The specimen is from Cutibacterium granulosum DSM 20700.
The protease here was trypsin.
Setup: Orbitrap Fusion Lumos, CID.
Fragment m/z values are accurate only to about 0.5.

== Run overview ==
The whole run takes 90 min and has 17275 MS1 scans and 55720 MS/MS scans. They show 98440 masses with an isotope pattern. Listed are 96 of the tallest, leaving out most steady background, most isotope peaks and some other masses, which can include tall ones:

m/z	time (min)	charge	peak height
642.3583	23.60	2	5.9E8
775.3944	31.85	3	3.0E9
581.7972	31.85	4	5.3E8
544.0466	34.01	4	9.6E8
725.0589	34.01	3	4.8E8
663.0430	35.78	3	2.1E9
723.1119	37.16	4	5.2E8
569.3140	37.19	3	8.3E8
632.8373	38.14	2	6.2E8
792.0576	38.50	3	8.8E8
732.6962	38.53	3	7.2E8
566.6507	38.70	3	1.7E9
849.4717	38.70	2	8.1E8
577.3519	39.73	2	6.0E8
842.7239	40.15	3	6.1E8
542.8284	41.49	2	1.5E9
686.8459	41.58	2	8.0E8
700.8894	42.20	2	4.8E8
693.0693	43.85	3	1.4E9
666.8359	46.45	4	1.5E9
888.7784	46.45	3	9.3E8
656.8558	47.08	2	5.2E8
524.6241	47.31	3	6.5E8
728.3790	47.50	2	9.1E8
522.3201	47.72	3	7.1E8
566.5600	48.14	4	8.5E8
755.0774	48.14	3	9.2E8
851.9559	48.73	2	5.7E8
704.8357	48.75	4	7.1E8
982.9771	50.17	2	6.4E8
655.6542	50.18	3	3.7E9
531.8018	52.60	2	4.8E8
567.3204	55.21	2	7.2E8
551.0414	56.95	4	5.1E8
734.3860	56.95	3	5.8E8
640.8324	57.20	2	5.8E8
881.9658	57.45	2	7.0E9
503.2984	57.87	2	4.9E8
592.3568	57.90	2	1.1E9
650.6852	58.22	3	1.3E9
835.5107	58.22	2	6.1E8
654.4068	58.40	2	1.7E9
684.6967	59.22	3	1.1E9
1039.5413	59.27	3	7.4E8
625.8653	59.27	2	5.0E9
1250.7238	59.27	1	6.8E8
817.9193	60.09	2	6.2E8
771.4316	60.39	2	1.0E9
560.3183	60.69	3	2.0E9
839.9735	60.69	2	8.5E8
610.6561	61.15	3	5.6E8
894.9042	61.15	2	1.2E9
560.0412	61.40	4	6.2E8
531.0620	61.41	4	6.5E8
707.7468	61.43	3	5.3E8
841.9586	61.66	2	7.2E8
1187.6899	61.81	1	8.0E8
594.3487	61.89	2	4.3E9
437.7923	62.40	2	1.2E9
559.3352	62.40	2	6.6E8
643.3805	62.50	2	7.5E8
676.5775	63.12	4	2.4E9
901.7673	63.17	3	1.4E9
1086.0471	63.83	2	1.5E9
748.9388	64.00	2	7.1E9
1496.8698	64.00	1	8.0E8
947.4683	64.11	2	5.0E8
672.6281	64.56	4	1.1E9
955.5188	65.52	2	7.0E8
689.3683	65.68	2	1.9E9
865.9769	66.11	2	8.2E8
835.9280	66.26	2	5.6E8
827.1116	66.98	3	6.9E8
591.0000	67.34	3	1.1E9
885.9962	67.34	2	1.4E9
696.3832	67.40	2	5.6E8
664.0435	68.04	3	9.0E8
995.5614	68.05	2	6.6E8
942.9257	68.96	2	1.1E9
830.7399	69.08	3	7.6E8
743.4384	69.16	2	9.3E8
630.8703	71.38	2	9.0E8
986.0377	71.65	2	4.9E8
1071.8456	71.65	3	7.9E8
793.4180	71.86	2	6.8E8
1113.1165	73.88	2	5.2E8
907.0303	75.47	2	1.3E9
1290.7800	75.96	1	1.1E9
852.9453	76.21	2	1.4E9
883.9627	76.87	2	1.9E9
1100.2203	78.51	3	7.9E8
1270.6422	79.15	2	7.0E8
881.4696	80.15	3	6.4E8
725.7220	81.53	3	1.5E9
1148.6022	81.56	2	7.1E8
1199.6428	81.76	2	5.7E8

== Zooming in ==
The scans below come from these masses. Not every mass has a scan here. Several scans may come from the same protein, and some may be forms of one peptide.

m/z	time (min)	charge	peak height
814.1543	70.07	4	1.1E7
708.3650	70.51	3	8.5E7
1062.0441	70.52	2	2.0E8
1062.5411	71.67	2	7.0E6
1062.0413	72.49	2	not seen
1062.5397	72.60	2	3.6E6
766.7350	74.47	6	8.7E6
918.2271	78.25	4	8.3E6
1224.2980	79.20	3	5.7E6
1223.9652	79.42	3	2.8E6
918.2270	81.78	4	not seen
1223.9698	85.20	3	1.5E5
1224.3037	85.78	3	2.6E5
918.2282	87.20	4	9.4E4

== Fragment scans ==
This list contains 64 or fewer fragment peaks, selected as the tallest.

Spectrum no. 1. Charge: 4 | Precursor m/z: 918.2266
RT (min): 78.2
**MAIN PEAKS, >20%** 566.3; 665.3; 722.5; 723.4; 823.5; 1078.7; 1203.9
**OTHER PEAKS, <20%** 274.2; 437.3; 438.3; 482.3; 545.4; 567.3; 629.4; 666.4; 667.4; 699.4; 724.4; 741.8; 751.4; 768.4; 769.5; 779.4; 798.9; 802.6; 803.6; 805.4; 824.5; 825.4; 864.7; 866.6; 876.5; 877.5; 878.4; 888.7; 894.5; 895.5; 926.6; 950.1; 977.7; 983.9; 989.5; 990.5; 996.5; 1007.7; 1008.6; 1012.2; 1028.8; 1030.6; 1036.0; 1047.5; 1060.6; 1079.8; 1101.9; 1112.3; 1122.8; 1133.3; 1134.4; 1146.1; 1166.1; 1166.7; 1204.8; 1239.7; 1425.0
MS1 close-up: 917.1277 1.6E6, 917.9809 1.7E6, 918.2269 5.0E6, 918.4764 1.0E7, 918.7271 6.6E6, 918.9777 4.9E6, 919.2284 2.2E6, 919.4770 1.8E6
Ions assigned: [(274.2, "y2"), (437.3, "y3"), (438.3, "y3 isotope"), (566.3, "y4"), (567.3, "y4 isotope"), (665.3, "y5"), (666.4, "y5 isotope"), (722.5, "y6"), (723.4, "y6 isotope"), (751.4, "b7"), (823.5, "y7"), (824.5, "y7 isotope"), (866.6, "b8"), (888.7, "b26+++"), (894.5, "y8"), (895.5, "y8 isotope"), (926.6, "b27+++"), (950.1, "b28+++"), (983.9, "b29+++"), (989.5, "y9-H2O"), (990.5, "y9-H2O isotope"), (1007.7, "y9"), (1008.6, "y9 isotope"), (1078.7, "y10"), (1079.8, "y10 isotope"), (1166.1, "b34+++"), (1203.9, "b24++")]
Best hit: N[+0.9840]ARPIVVDATVYHNAGAGDVAELAWAIATGVEYVR 0.85 or NAR[+0.9840]PIVVDATVYHNAGAGDVAELAWAIATGVEYVR 0.05
Protein: Methylmalonyl-CoA mutase small subunit (H641_07692, U1GBT3)

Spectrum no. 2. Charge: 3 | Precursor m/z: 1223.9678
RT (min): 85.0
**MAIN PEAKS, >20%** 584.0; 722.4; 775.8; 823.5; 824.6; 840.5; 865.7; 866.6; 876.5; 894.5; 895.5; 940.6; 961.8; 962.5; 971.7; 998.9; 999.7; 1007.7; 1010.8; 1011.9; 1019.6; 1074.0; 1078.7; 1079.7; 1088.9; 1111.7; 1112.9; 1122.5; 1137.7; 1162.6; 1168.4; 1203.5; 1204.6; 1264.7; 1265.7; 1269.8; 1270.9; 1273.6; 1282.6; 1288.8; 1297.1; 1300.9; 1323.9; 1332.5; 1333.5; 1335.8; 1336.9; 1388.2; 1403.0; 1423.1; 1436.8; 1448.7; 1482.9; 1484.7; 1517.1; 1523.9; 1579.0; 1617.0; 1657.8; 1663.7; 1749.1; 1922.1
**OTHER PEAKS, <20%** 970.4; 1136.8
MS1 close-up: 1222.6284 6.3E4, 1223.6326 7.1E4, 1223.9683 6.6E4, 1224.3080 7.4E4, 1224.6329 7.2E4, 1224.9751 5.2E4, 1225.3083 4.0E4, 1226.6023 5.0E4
Ions assigned: [(722.4, "y6"), (823.5, "y7"), (824.6, "y7 isotope"), (840.5, "b16++"), (894.5, "y8"), (895.5, "y8 isotope"), (1007.7, "y9"), (1011.9, "b20++"), (1078.7, "y10"), (1079.7, "y10 isotope"), (1111.7, "b22++"), (1137.7, "b11"), (1168.4, "b23++"), (1203.5, "b24++"), (1264.7, "y11"), (1265.7, "y11 isotope"), (1282.6, "b12-H2O"), (1297.1, "b25++"), (1300.9, "b12"), (1332.5, "b26++"), (1335.8, "y12"), (1336.9, "y12 isotope"), (1403.0, "y27++"), (1448.7, "y13"), (1523.9, "a14")]
Best hit: N[+0.9840]ARPIVVDATVYHNAGAGDVAELAWAIATGVEYVR 0.35 or NARPIVVDATVYHN[+0.9840]AGAGDVAELAWAIATGVEYVR 0.25 or NARPIVVDATVYHNAGAGDVAELAWAIATGVEYVR at M+1 0.10 or another sequence or form 0.30
Protein: Methylmalonyl-CoA mutase small subunit (H641_07692, U1GBT3), if the peptide is right

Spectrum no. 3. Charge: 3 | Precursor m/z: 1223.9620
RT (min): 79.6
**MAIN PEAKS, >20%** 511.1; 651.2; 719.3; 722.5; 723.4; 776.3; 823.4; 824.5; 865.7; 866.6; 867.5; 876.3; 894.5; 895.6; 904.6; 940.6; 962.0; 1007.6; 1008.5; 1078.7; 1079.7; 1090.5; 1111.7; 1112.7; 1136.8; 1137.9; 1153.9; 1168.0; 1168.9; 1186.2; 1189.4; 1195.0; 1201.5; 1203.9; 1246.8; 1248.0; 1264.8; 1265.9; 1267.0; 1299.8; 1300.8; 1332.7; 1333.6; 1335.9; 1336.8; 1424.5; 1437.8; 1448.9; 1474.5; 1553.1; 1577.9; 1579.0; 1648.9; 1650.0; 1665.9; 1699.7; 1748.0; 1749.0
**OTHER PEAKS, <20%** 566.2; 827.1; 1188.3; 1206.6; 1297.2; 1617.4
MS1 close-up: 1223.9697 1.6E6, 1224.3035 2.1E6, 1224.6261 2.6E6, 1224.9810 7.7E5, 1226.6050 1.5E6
The same neutral mass as scan 1, in a different charge state. A modification may sit on another residue here, which would move the fragments between the two sites. Shared peaks include scan 1's b24++, y4, y6, y7, y8, y9 and y10.
Ions assigned: [(566.2, "y4"), (719.3, "b13++"), (722.5, "y6"), (723.4, "y6 isotope"), (823.4, "y7"), (824.5, "y7 isotope"), (865.7, "b8"), (876.3, "b17++"), (894.5, "y8"), (895.6, "y8 isotope"), (904.6, "b18++"), (962.0, "b19++"), (1007.6, "y9"), (1008.5, "y9 isotope"), (1078.7, "y10"), (1079.7, "y10 isotope"), (1111.7, "b22++"), (1136.8, "b11"), (1137.9, "b11 isotope"), (1168.0, "b23++"), (1186.2, "y23++ or y34+++"), (1195.0, "b24-H2O++"), (1203.9, "b24++"), (1246.8, "y11-H2O"), (1264.8, "y11"), (1265.9, "y11 isotope"), (1299.8, "b12"), (1335.9, "y12"), (1336.8, "y12 isotope"), (1424.5, "b28++"), (1448.9, "y13"), (1553.1, "b31++"), (1577.9, "y14"), (1579.0, "y14 isotope"), (1617.4, "b32++"), (1648.9, "y15"), (1650.0, "y15 isotope"), (1748.0, "y16"), (1749.0, "y16 isotope")]
Best hit: NARPIVVDATVYHN[+0.9840]AGAGDVAELAWAIATGVEYVR 0.60 or N[+0.9840]ARPIVVDATVYHNAGAGDVAELAWAIATGVEYVR 0.15 or another sequence or form 0.25
Protein: Methylmalonyl-CoA mutase small subunit (H641_07692, U1GBT3), if the peptide is right

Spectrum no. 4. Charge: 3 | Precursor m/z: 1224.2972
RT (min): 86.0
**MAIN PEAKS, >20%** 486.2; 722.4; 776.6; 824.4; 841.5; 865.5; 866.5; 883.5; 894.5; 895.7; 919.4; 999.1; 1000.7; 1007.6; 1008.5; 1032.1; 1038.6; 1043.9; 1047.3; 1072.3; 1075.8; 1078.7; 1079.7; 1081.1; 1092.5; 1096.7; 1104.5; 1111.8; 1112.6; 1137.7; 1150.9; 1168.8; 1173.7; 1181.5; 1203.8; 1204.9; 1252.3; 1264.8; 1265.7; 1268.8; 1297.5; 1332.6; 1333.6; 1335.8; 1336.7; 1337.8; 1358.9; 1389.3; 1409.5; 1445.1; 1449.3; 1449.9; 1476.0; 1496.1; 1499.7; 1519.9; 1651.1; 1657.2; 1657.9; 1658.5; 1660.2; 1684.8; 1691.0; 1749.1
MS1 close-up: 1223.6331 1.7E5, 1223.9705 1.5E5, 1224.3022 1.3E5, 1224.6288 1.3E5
Compared with scan 1, the neutral mass is about 0.99 Da heavier. Recurring here: scan 1's y6, y8, y9 and y10.
Ions assigned: [(722.4, "y6"), (865.5, "b25+++"), (894.5, "y8"), (1007.6, "y9"), (1008.5, "y9 isotope"), (1038.6, "b10"), (1078.7, "y10"), (1079.7, "y10 isotope"), (1104.5, "y32-H2O+++"), (1137.7, "b11"), (1168.8, "b23++"), (1264.8, "y11"), (1297.5, "b25++"), (1332.6, "b26++"), (1335.8, "y12"), (1336.7, "y12 isotope"), (1389.3, "b27++"), (1749.1, "b34++")]
Best hit: N[+0.9840]ARPIVVDATVYHN[+0.9840]AGAGDVAELAWAIATGVEYVR 0.55 or N[+0.9840]ARPIVVDATVYHNAGAGDVAELAWAIATGVEYVR at M+1 0.20 or another sequence or form 0.25
Protein: Methylmalonyl-CoA mutase small subunit (H641_07692, U1GBT3), if the peptide is right

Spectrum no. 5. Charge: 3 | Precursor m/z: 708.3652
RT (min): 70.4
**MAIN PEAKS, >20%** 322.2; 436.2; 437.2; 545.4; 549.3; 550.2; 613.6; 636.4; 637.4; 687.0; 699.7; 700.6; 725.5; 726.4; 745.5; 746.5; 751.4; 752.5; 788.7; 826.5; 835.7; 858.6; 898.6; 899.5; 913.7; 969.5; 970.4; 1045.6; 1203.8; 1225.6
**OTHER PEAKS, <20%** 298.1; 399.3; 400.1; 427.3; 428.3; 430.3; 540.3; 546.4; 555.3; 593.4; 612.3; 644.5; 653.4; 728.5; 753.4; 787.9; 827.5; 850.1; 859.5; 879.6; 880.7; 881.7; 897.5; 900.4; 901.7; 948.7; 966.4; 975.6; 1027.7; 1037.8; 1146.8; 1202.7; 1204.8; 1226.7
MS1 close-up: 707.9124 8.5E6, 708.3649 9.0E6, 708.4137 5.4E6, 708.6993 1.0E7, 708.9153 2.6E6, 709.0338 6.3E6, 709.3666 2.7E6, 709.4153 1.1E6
Ions assigned: [(298.1, "b3"), (322.2, "y2"), (399.3, "a4"), (427.3, "b4"), (436.2, "y3"), (437.2, "y3 isotope"), (549.3, "y4"), (555.3, "b5"), (612.3, "b6"), (613.6, "b12++ or y10++"), (636.4, "y5"), (637.4, "y5 isotope"), (687.0, "b13++"), (699.7, "y12++"), (725.5, "b7"), (726.4, "b7 isotope"), (751.4, "y6"), (752.5, "y6 isotope"), (787.9, "b15++"), (826.5, "b8"), (827.5, "b8 isotope"), (835.7, "b16-H2O++"), (897.5, "b9"), (898.6, "y7"), (899.5, "y7 isotope"), (901.7, "b17++"), (913.7, "y16++"), (969.5, "y8"), (970.4, "y8 isotope"), (1225.6, "b12")]
Best hit: ALIEQGLTAEQAFDSINFR 0.99
Protein: Methylmalonyl-CoA mutase small subunit (H641_07692, U1GBT3)

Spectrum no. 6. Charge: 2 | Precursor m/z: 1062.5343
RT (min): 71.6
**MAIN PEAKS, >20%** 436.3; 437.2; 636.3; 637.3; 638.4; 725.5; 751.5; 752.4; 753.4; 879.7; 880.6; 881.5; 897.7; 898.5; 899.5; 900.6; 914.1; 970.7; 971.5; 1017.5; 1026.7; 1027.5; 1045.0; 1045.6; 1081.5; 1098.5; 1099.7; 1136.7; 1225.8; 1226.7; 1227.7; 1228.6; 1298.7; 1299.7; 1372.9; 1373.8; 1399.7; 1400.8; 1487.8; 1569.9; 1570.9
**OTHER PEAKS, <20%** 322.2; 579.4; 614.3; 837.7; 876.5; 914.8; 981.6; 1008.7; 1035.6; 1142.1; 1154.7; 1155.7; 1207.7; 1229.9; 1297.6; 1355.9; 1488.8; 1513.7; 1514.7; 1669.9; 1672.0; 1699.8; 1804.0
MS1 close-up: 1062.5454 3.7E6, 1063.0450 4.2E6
Compared with scan 5, the neutral mass is about 0.98 Da heavier. The peaks in common include scan 5's b7, b9, b12, y2 and y16++.
Ions assigned: [(322.2, "y2"), (437.2, "y3"), (614.3, "y10++"), (637.3, "y5"), (638.4, "y5 isotope"), (725.5, "b7"), (881.5, "y7-H2O"), (897.7, "b9"), (899.5, "y7"), (900.6, "y7 isotope"), (914.1, "y16++"), (970.7, "y8 or y17++"), (1008.7, "b10-H2O"), (1026.7, "b10"), (1081.5, "y9-NH3"), (1098.5, "y9"), (1099.7, "y9 isotope"), (1136.7, "b11-H2O"), (1154.7, "b11"), (1207.7, "b12-H2O"), (1225.8, "b12"), (1227.7, "y10"), (1228.6, "y10 isotope"), (1298.7, "y11"), (1299.7, "y11 isotope"), (1355.9, "b13-NH3"), (1372.9, "b13"), (1399.7, "y12"), (1487.8, "b14"), (1488.8, "b14 isotope"), (1569.9, "y14"), (1570.9, "y14 isotope"), (1669.9, "b16-H2O")]
Best hit: ALIEQGLTAEQAFDSIN[+0.9840]FR 0.95
Protein: Methylmalonyl-CoA mutase small subunit (H641_07692, U1GBT3)

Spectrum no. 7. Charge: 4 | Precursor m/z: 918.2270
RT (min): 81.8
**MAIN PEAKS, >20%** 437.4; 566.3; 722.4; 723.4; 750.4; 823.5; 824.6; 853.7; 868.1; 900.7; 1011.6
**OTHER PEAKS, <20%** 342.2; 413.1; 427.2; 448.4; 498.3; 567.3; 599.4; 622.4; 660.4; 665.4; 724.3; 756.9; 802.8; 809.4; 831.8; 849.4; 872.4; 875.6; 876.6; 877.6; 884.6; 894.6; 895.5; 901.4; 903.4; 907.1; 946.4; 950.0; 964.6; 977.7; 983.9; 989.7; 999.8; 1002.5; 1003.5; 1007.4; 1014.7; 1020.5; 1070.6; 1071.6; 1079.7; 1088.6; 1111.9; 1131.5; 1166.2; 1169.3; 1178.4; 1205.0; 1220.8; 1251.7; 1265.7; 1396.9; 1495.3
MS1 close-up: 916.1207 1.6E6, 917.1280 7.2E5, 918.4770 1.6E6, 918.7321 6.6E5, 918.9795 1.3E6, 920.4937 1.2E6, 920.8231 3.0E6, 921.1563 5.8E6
Ions assigned: [(342.2, "b3"), (437.4, "y3"), (566.3, "y4"), (567.3, "y4 isotope"), (665.4, "y5"), (722.4, "y6"), (723.4, "y6 isotope"), (750.4, "b7"), (823.5, "y7"), (824.6, "y7 isotope"), (894.6, "y8"), (895.5, "b18-H2O++"), (950.0, "b28+++"), (989.7, "y9-H2O"), (1007.4, "y29+++ or y9"), (1011.6, "b20++"), (1111.9, "b22++"), (1166.2, "b34+++")]
Best hit: NARPIVVDATVYHN[+0.9840]AGAGDVAELAWAIATGVEYVR 0.35 or NARPIVVDATVYHNAGAGDVAELAWAIATGVEYVR at M+1 0.25 or N[+0.9840]ARPIVVDATVYHNAGAGDVAELAWAIATGVEYVR 0.15 or another sequence or form 0.25
Protein: Methylmalonyl-CoA mutase small subunit (H641_07692, U1GBT3), if the peptide is right

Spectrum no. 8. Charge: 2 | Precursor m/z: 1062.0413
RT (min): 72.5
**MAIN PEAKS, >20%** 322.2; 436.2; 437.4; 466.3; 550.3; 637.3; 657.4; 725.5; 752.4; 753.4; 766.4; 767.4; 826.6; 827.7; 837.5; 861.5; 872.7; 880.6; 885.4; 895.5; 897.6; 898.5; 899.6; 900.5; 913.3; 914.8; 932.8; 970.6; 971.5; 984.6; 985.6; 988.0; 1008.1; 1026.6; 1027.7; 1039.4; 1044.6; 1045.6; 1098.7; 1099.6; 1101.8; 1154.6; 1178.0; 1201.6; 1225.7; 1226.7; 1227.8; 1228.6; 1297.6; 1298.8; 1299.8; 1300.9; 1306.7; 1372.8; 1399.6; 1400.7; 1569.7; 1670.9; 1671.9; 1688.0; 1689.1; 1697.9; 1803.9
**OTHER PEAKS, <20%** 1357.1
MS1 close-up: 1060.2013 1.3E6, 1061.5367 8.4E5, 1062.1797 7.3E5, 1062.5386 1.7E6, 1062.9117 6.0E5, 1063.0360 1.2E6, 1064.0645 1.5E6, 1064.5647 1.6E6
The same neutral mass as scan 5, in a different charge state, but 2 min later. Recurring here: that scan's b7, b8, b9, b12, y2, y3 and y7.
Ions assigned: [(322.2, "y2"), (436.2, "y3"), (725.5, "b7"), (826.6, "b8"), (897.6, "b9"), (898.5, "y7"), (1026.6, "b10"), (1027.7, "b10 isotope"), (1154.6, "b11"), (1225.7, "b12"), (1226.7, "y10"), (1297.6, "y11"), (1372.8, "b13"), (1688.0, "b16")]
Best hit: ALIEQGLTAEQAFDSINFR 0.99
Protein: Methylmalonyl-CoA mutase small subunit (H641_07692, U1GBT3)

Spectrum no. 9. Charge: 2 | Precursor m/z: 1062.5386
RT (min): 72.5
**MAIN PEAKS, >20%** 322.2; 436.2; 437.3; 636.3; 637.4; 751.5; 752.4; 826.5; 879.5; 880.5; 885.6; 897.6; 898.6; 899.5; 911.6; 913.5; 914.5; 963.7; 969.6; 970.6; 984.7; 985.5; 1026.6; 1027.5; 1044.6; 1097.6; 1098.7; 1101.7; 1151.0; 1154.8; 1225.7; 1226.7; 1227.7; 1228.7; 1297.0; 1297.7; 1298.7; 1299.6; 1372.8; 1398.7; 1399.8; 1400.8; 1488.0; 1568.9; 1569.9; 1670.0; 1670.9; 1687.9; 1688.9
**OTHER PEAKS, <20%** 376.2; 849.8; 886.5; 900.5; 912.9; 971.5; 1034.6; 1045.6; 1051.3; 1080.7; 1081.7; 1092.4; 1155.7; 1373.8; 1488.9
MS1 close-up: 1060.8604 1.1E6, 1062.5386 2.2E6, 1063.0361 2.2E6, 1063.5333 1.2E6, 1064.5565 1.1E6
Same precursor as scan 6. A modification may sit on another residue here, which would move the fragments between the two sites. The peaks in common include scan 6's b9, b10, y2, y9, y10, y11, y12 and y14.
Ions assigned: [(322.2, "y2"), (436.2, "y3"), (636.3, "y5"), (751.5, "y6"), (826.5, "b8"), (849.8, "y15++"), (879.5, "b9-H2O"), (897.6, "b9"), (898.6, "y7"), (969.6, "y8"), (970.6, "y17++"), (1026.6, "b10"), (1080.7, "y9-H2O"), (1098.7, "y9"), (1226.7, "b12"), (1227.7, "y10"), (1228.7, "y10 isotope"), (1298.7, "y11"), (1299.6, "y11 isotope"), (1373.8, "b13"), (1399.8, "y12"), (1400.8, "y12 isotope"), (1488.9, "b14"), (1569.9, "y14")]
Best hit: ALIEQGLTAEQ[+0.9840]AFDSINFR 0.50 or ALIEQGLTAEQAFDSIN[+0.9840]FR 0.40
Protein: Methylmalonyl-CoA mutase small subunit (H641_07692, U1GBT3)

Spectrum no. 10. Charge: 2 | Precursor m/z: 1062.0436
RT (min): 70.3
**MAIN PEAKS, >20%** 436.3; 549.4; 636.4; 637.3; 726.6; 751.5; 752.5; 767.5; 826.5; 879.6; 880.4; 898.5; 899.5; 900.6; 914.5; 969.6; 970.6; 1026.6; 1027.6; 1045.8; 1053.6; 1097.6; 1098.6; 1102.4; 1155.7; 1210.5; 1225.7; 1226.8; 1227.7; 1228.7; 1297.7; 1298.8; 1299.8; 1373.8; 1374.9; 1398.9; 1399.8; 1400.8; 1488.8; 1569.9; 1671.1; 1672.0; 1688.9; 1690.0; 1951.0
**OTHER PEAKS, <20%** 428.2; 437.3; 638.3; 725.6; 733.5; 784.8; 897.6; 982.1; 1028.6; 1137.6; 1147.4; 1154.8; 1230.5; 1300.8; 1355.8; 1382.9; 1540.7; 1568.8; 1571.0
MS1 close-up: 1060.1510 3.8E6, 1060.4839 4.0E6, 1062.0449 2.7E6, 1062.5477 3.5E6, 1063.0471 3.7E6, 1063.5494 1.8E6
The same neutral mass as scan 5, in a different charge state and at about the same time. Recurring here: that scan's b9, b12, y3, y4, y5, y6, y7 and y8.
Ions assigned: [(436.3, "y3"), (437.3, "y3 isotope"), (549.4, "y4"), (636.4, "y5"), (637.3, "y5 isotope"), (725.6, "b7"), (751.5, "y6"), (752.5, "y6 isotope"), (826.5, "b8"), (879.6, "b9-H2O"), (880.4, "y7-H2O or b9-NH3"), (897.6, "b9"), (898.5, "y7"), (899.5, "y7 isotope"), (969.6, "y8"), (1026.6, "b10"), (1097.6, "y9"), (1137.6, "b11-NH3"), (1154.8, "b11"), (1225.7, "b12"), (1226.8, "y10"), (1297.7, "y11"), (1355.8, "b13-NH3"), (1398.9, "y12"), (1568.8, "y14")]
Best hit: ALIEQGLTAEQAFDSINFR 0.99
Protein: Methylmalonyl-CoA mutase small subunit (H641_07692, U1GBT3)

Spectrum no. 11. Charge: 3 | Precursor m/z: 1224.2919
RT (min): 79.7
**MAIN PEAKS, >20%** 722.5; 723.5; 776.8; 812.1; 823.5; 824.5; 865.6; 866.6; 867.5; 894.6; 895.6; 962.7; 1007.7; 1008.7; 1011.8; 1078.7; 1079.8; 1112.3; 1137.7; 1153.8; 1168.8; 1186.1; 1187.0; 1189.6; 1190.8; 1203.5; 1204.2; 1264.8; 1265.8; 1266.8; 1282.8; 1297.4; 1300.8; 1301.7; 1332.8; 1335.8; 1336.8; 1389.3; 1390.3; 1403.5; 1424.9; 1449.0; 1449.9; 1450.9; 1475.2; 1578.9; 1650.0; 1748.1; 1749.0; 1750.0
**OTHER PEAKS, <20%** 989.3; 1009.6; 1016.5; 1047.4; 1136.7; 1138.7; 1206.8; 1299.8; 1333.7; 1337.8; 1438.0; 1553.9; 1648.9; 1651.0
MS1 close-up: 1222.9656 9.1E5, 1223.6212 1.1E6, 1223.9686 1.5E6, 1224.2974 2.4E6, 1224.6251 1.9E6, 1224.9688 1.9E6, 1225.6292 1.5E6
Ions assigned: [(722.5, "y6"), (723.5, "y6 isotope"), (823.5, "y7"), (824.5, "y7 isotope"), (866.6, "b8"), (867.5, "b8 isotope"), (894.6, "y8"), (895.6, "y8 isotope"), (962.7, "b19++"), (1007.7, "y9"), (1008.7, "y9 isotope"), (1047.4, "b21++"), (1078.7, "y10"), (1079.8, "y10 isotope"), (1112.3, "b22++"), (1137.7, "b11"), (1138.7, "b11 isotope"), (1168.8, "b23++"), (1186.1, "y23++"), (1204.2, "b24++"), (1264.8, "y11"), (1282.8, "b12-H2O"), (1297.4, "b25++"), (1300.8, "b12"), (1301.7, "b12 isotope"), (1332.8, "b26++"), (1335.8, "y12"), (1389.3, "b27++"), (1403.5, "y27++"), (1424.9, "b28++"), (1438.0, "b13"), (1449.0, "y13"), (1449.9, "y13 isotope"), (1475.2, "b29++"), (1648.9, "y15"), (1748.1, "y16"), (1749.0, "b34++")]
Best hit: N[+0.9840]ARPIVVDATVYHN[+0.9840]AGAGDVAELAWAIATGVEYVR 0.45 or another sequence or form 0.55
Protein: Methylmalonyl-CoA mutase small subunit (H641_07692, U1GBT3), if the peptide is right

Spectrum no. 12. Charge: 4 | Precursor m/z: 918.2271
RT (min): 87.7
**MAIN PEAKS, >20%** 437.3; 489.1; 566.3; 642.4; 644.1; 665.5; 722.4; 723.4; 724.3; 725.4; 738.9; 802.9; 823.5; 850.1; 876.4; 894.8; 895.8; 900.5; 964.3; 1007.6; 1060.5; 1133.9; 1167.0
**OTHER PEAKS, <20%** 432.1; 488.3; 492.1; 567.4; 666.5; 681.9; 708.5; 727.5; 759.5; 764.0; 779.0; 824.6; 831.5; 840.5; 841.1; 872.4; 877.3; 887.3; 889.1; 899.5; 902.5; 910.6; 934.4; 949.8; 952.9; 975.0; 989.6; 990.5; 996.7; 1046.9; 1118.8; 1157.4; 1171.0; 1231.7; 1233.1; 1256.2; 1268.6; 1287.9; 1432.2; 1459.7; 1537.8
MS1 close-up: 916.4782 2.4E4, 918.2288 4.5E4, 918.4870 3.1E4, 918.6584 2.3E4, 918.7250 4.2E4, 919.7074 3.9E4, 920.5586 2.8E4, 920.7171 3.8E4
Same precursor as scan 1, but 9 min later. The peaks in common include that scan's y3, y4, y5, y6, y7 and y9.
Ions assigned: [(437.3, "y3"), (566.3, "y4"), (665.5, "y5"), (722.4, "y6"), (723.4, "y6 isotope"), (823.5, "y7"), (824.6, "y7 isotope"), (840.5, "b16++"), (876.4, "b17++"), (895.8, "b18-H2O++"), (989.6, "y9-H2O"), (1007.6, "y9"), (1046.9, "b21++"), (1060.5, "y21++ or y10-H2O")]
Best hit: N[+0.9840]ARPIVVDATVYHNAGAGDVAELAWAIATGVEYVR 0.50 or NARPIVVDATVYHN[+0.9840]AGAGDVAELAWAIATGVEYVR 0.15 or NARPIVVDATVYHNAGAGDVAELAWAIATGVEYVR at M+1 0.10 or another sequence or form 0.25
Protein: Methylmalonyl-CoA mutase small subunit (H641_07692, U1GBT3), if the peptide is right

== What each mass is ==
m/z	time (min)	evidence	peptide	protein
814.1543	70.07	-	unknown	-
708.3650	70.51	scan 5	ALIEQGLTAEQAFDSINFR	Methylmalonyl-CoA mutase small subunit (U1GBT3)
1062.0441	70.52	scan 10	ALIEQGLTAEQAFDSINFR	Methylmalonyl-CoA mutase small subunit (U1GBT3)
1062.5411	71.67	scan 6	ALIEQGLTAEQAFDSIN[+0.9840]FR	Methylmalonyl-CoA mutase small subunit (U1GBT3)
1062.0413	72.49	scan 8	ALIEQGLTAEQAFDSINFR	Methylmalonyl-CoA mutase small subunit (U1GBT3)
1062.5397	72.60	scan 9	ALIEQGLTAEQ[+0.9840]AFDSINFR (site uncertain)	Methylmalonyl-CoA mutase small subunit (U1GBT3)
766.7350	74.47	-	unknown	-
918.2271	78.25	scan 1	N[+0.9840]ARPIVVDATVYHNAGAGDVAELAWAIATGVEYVR (site uncertain)	Methylmalonyl-CoA mutase small subunit (U1GBT3)
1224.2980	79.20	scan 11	N[+0.9840]ARPIVVDATVYHN[+0.9840]AGAGDVAELAWAIATGVEYVR (only a guess)	Methylmalonyl-CoA mutase small subunit (U1GBT3), if the peptide is right
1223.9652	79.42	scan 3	NARPIVVDATVYHN[+0.9840]AGAGDVAELAWAIATGVEYVR (uncertain)	Methylmalonyl-CoA mutase small subunit (U1GBT3), if the peptide is right
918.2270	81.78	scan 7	NARPIVVDATVYHN[+0.9840]AGAGDVAELAWAIATGVEYVR (only a guess)	Methylmalonyl-CoA mutase small subunit (U1GBT3), if the peptide is right
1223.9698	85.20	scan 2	N[+0.9840]ARPIVVDATVYHNAGAGDVAELAWAIATGVEYVR (only a guess)	Methylmalonyl-CoA mutase small subunit (U1GBT3), if the peptide is right
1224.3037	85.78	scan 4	N[+0.9840]ARPIVVDATVYHN[+0.9840]AGAGDVAELAWAIATGVEYVR (uncertain)	Methylmalonyl-CoA mutase small subunit (U1GBT3), if the peptide is right
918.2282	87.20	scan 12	N[+0.9840]ARPIVVDATVYHNAGAGDVAELAWAIATGVEYVR (uncertain)	Methylmalonyl-CoA mutase small subunit (U1GBT3), if the peptide is right

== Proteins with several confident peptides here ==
- Scans 1, 5, 6, 8, 9 and 10: 2 peptides of Methylmalonyl-CoA mutase small subunit (H641_07692, U1GBT3). These scans cover residues 227-280 of its 635 residues. Scans 2, 3, 4, 7, 11 and 12 may belong here too.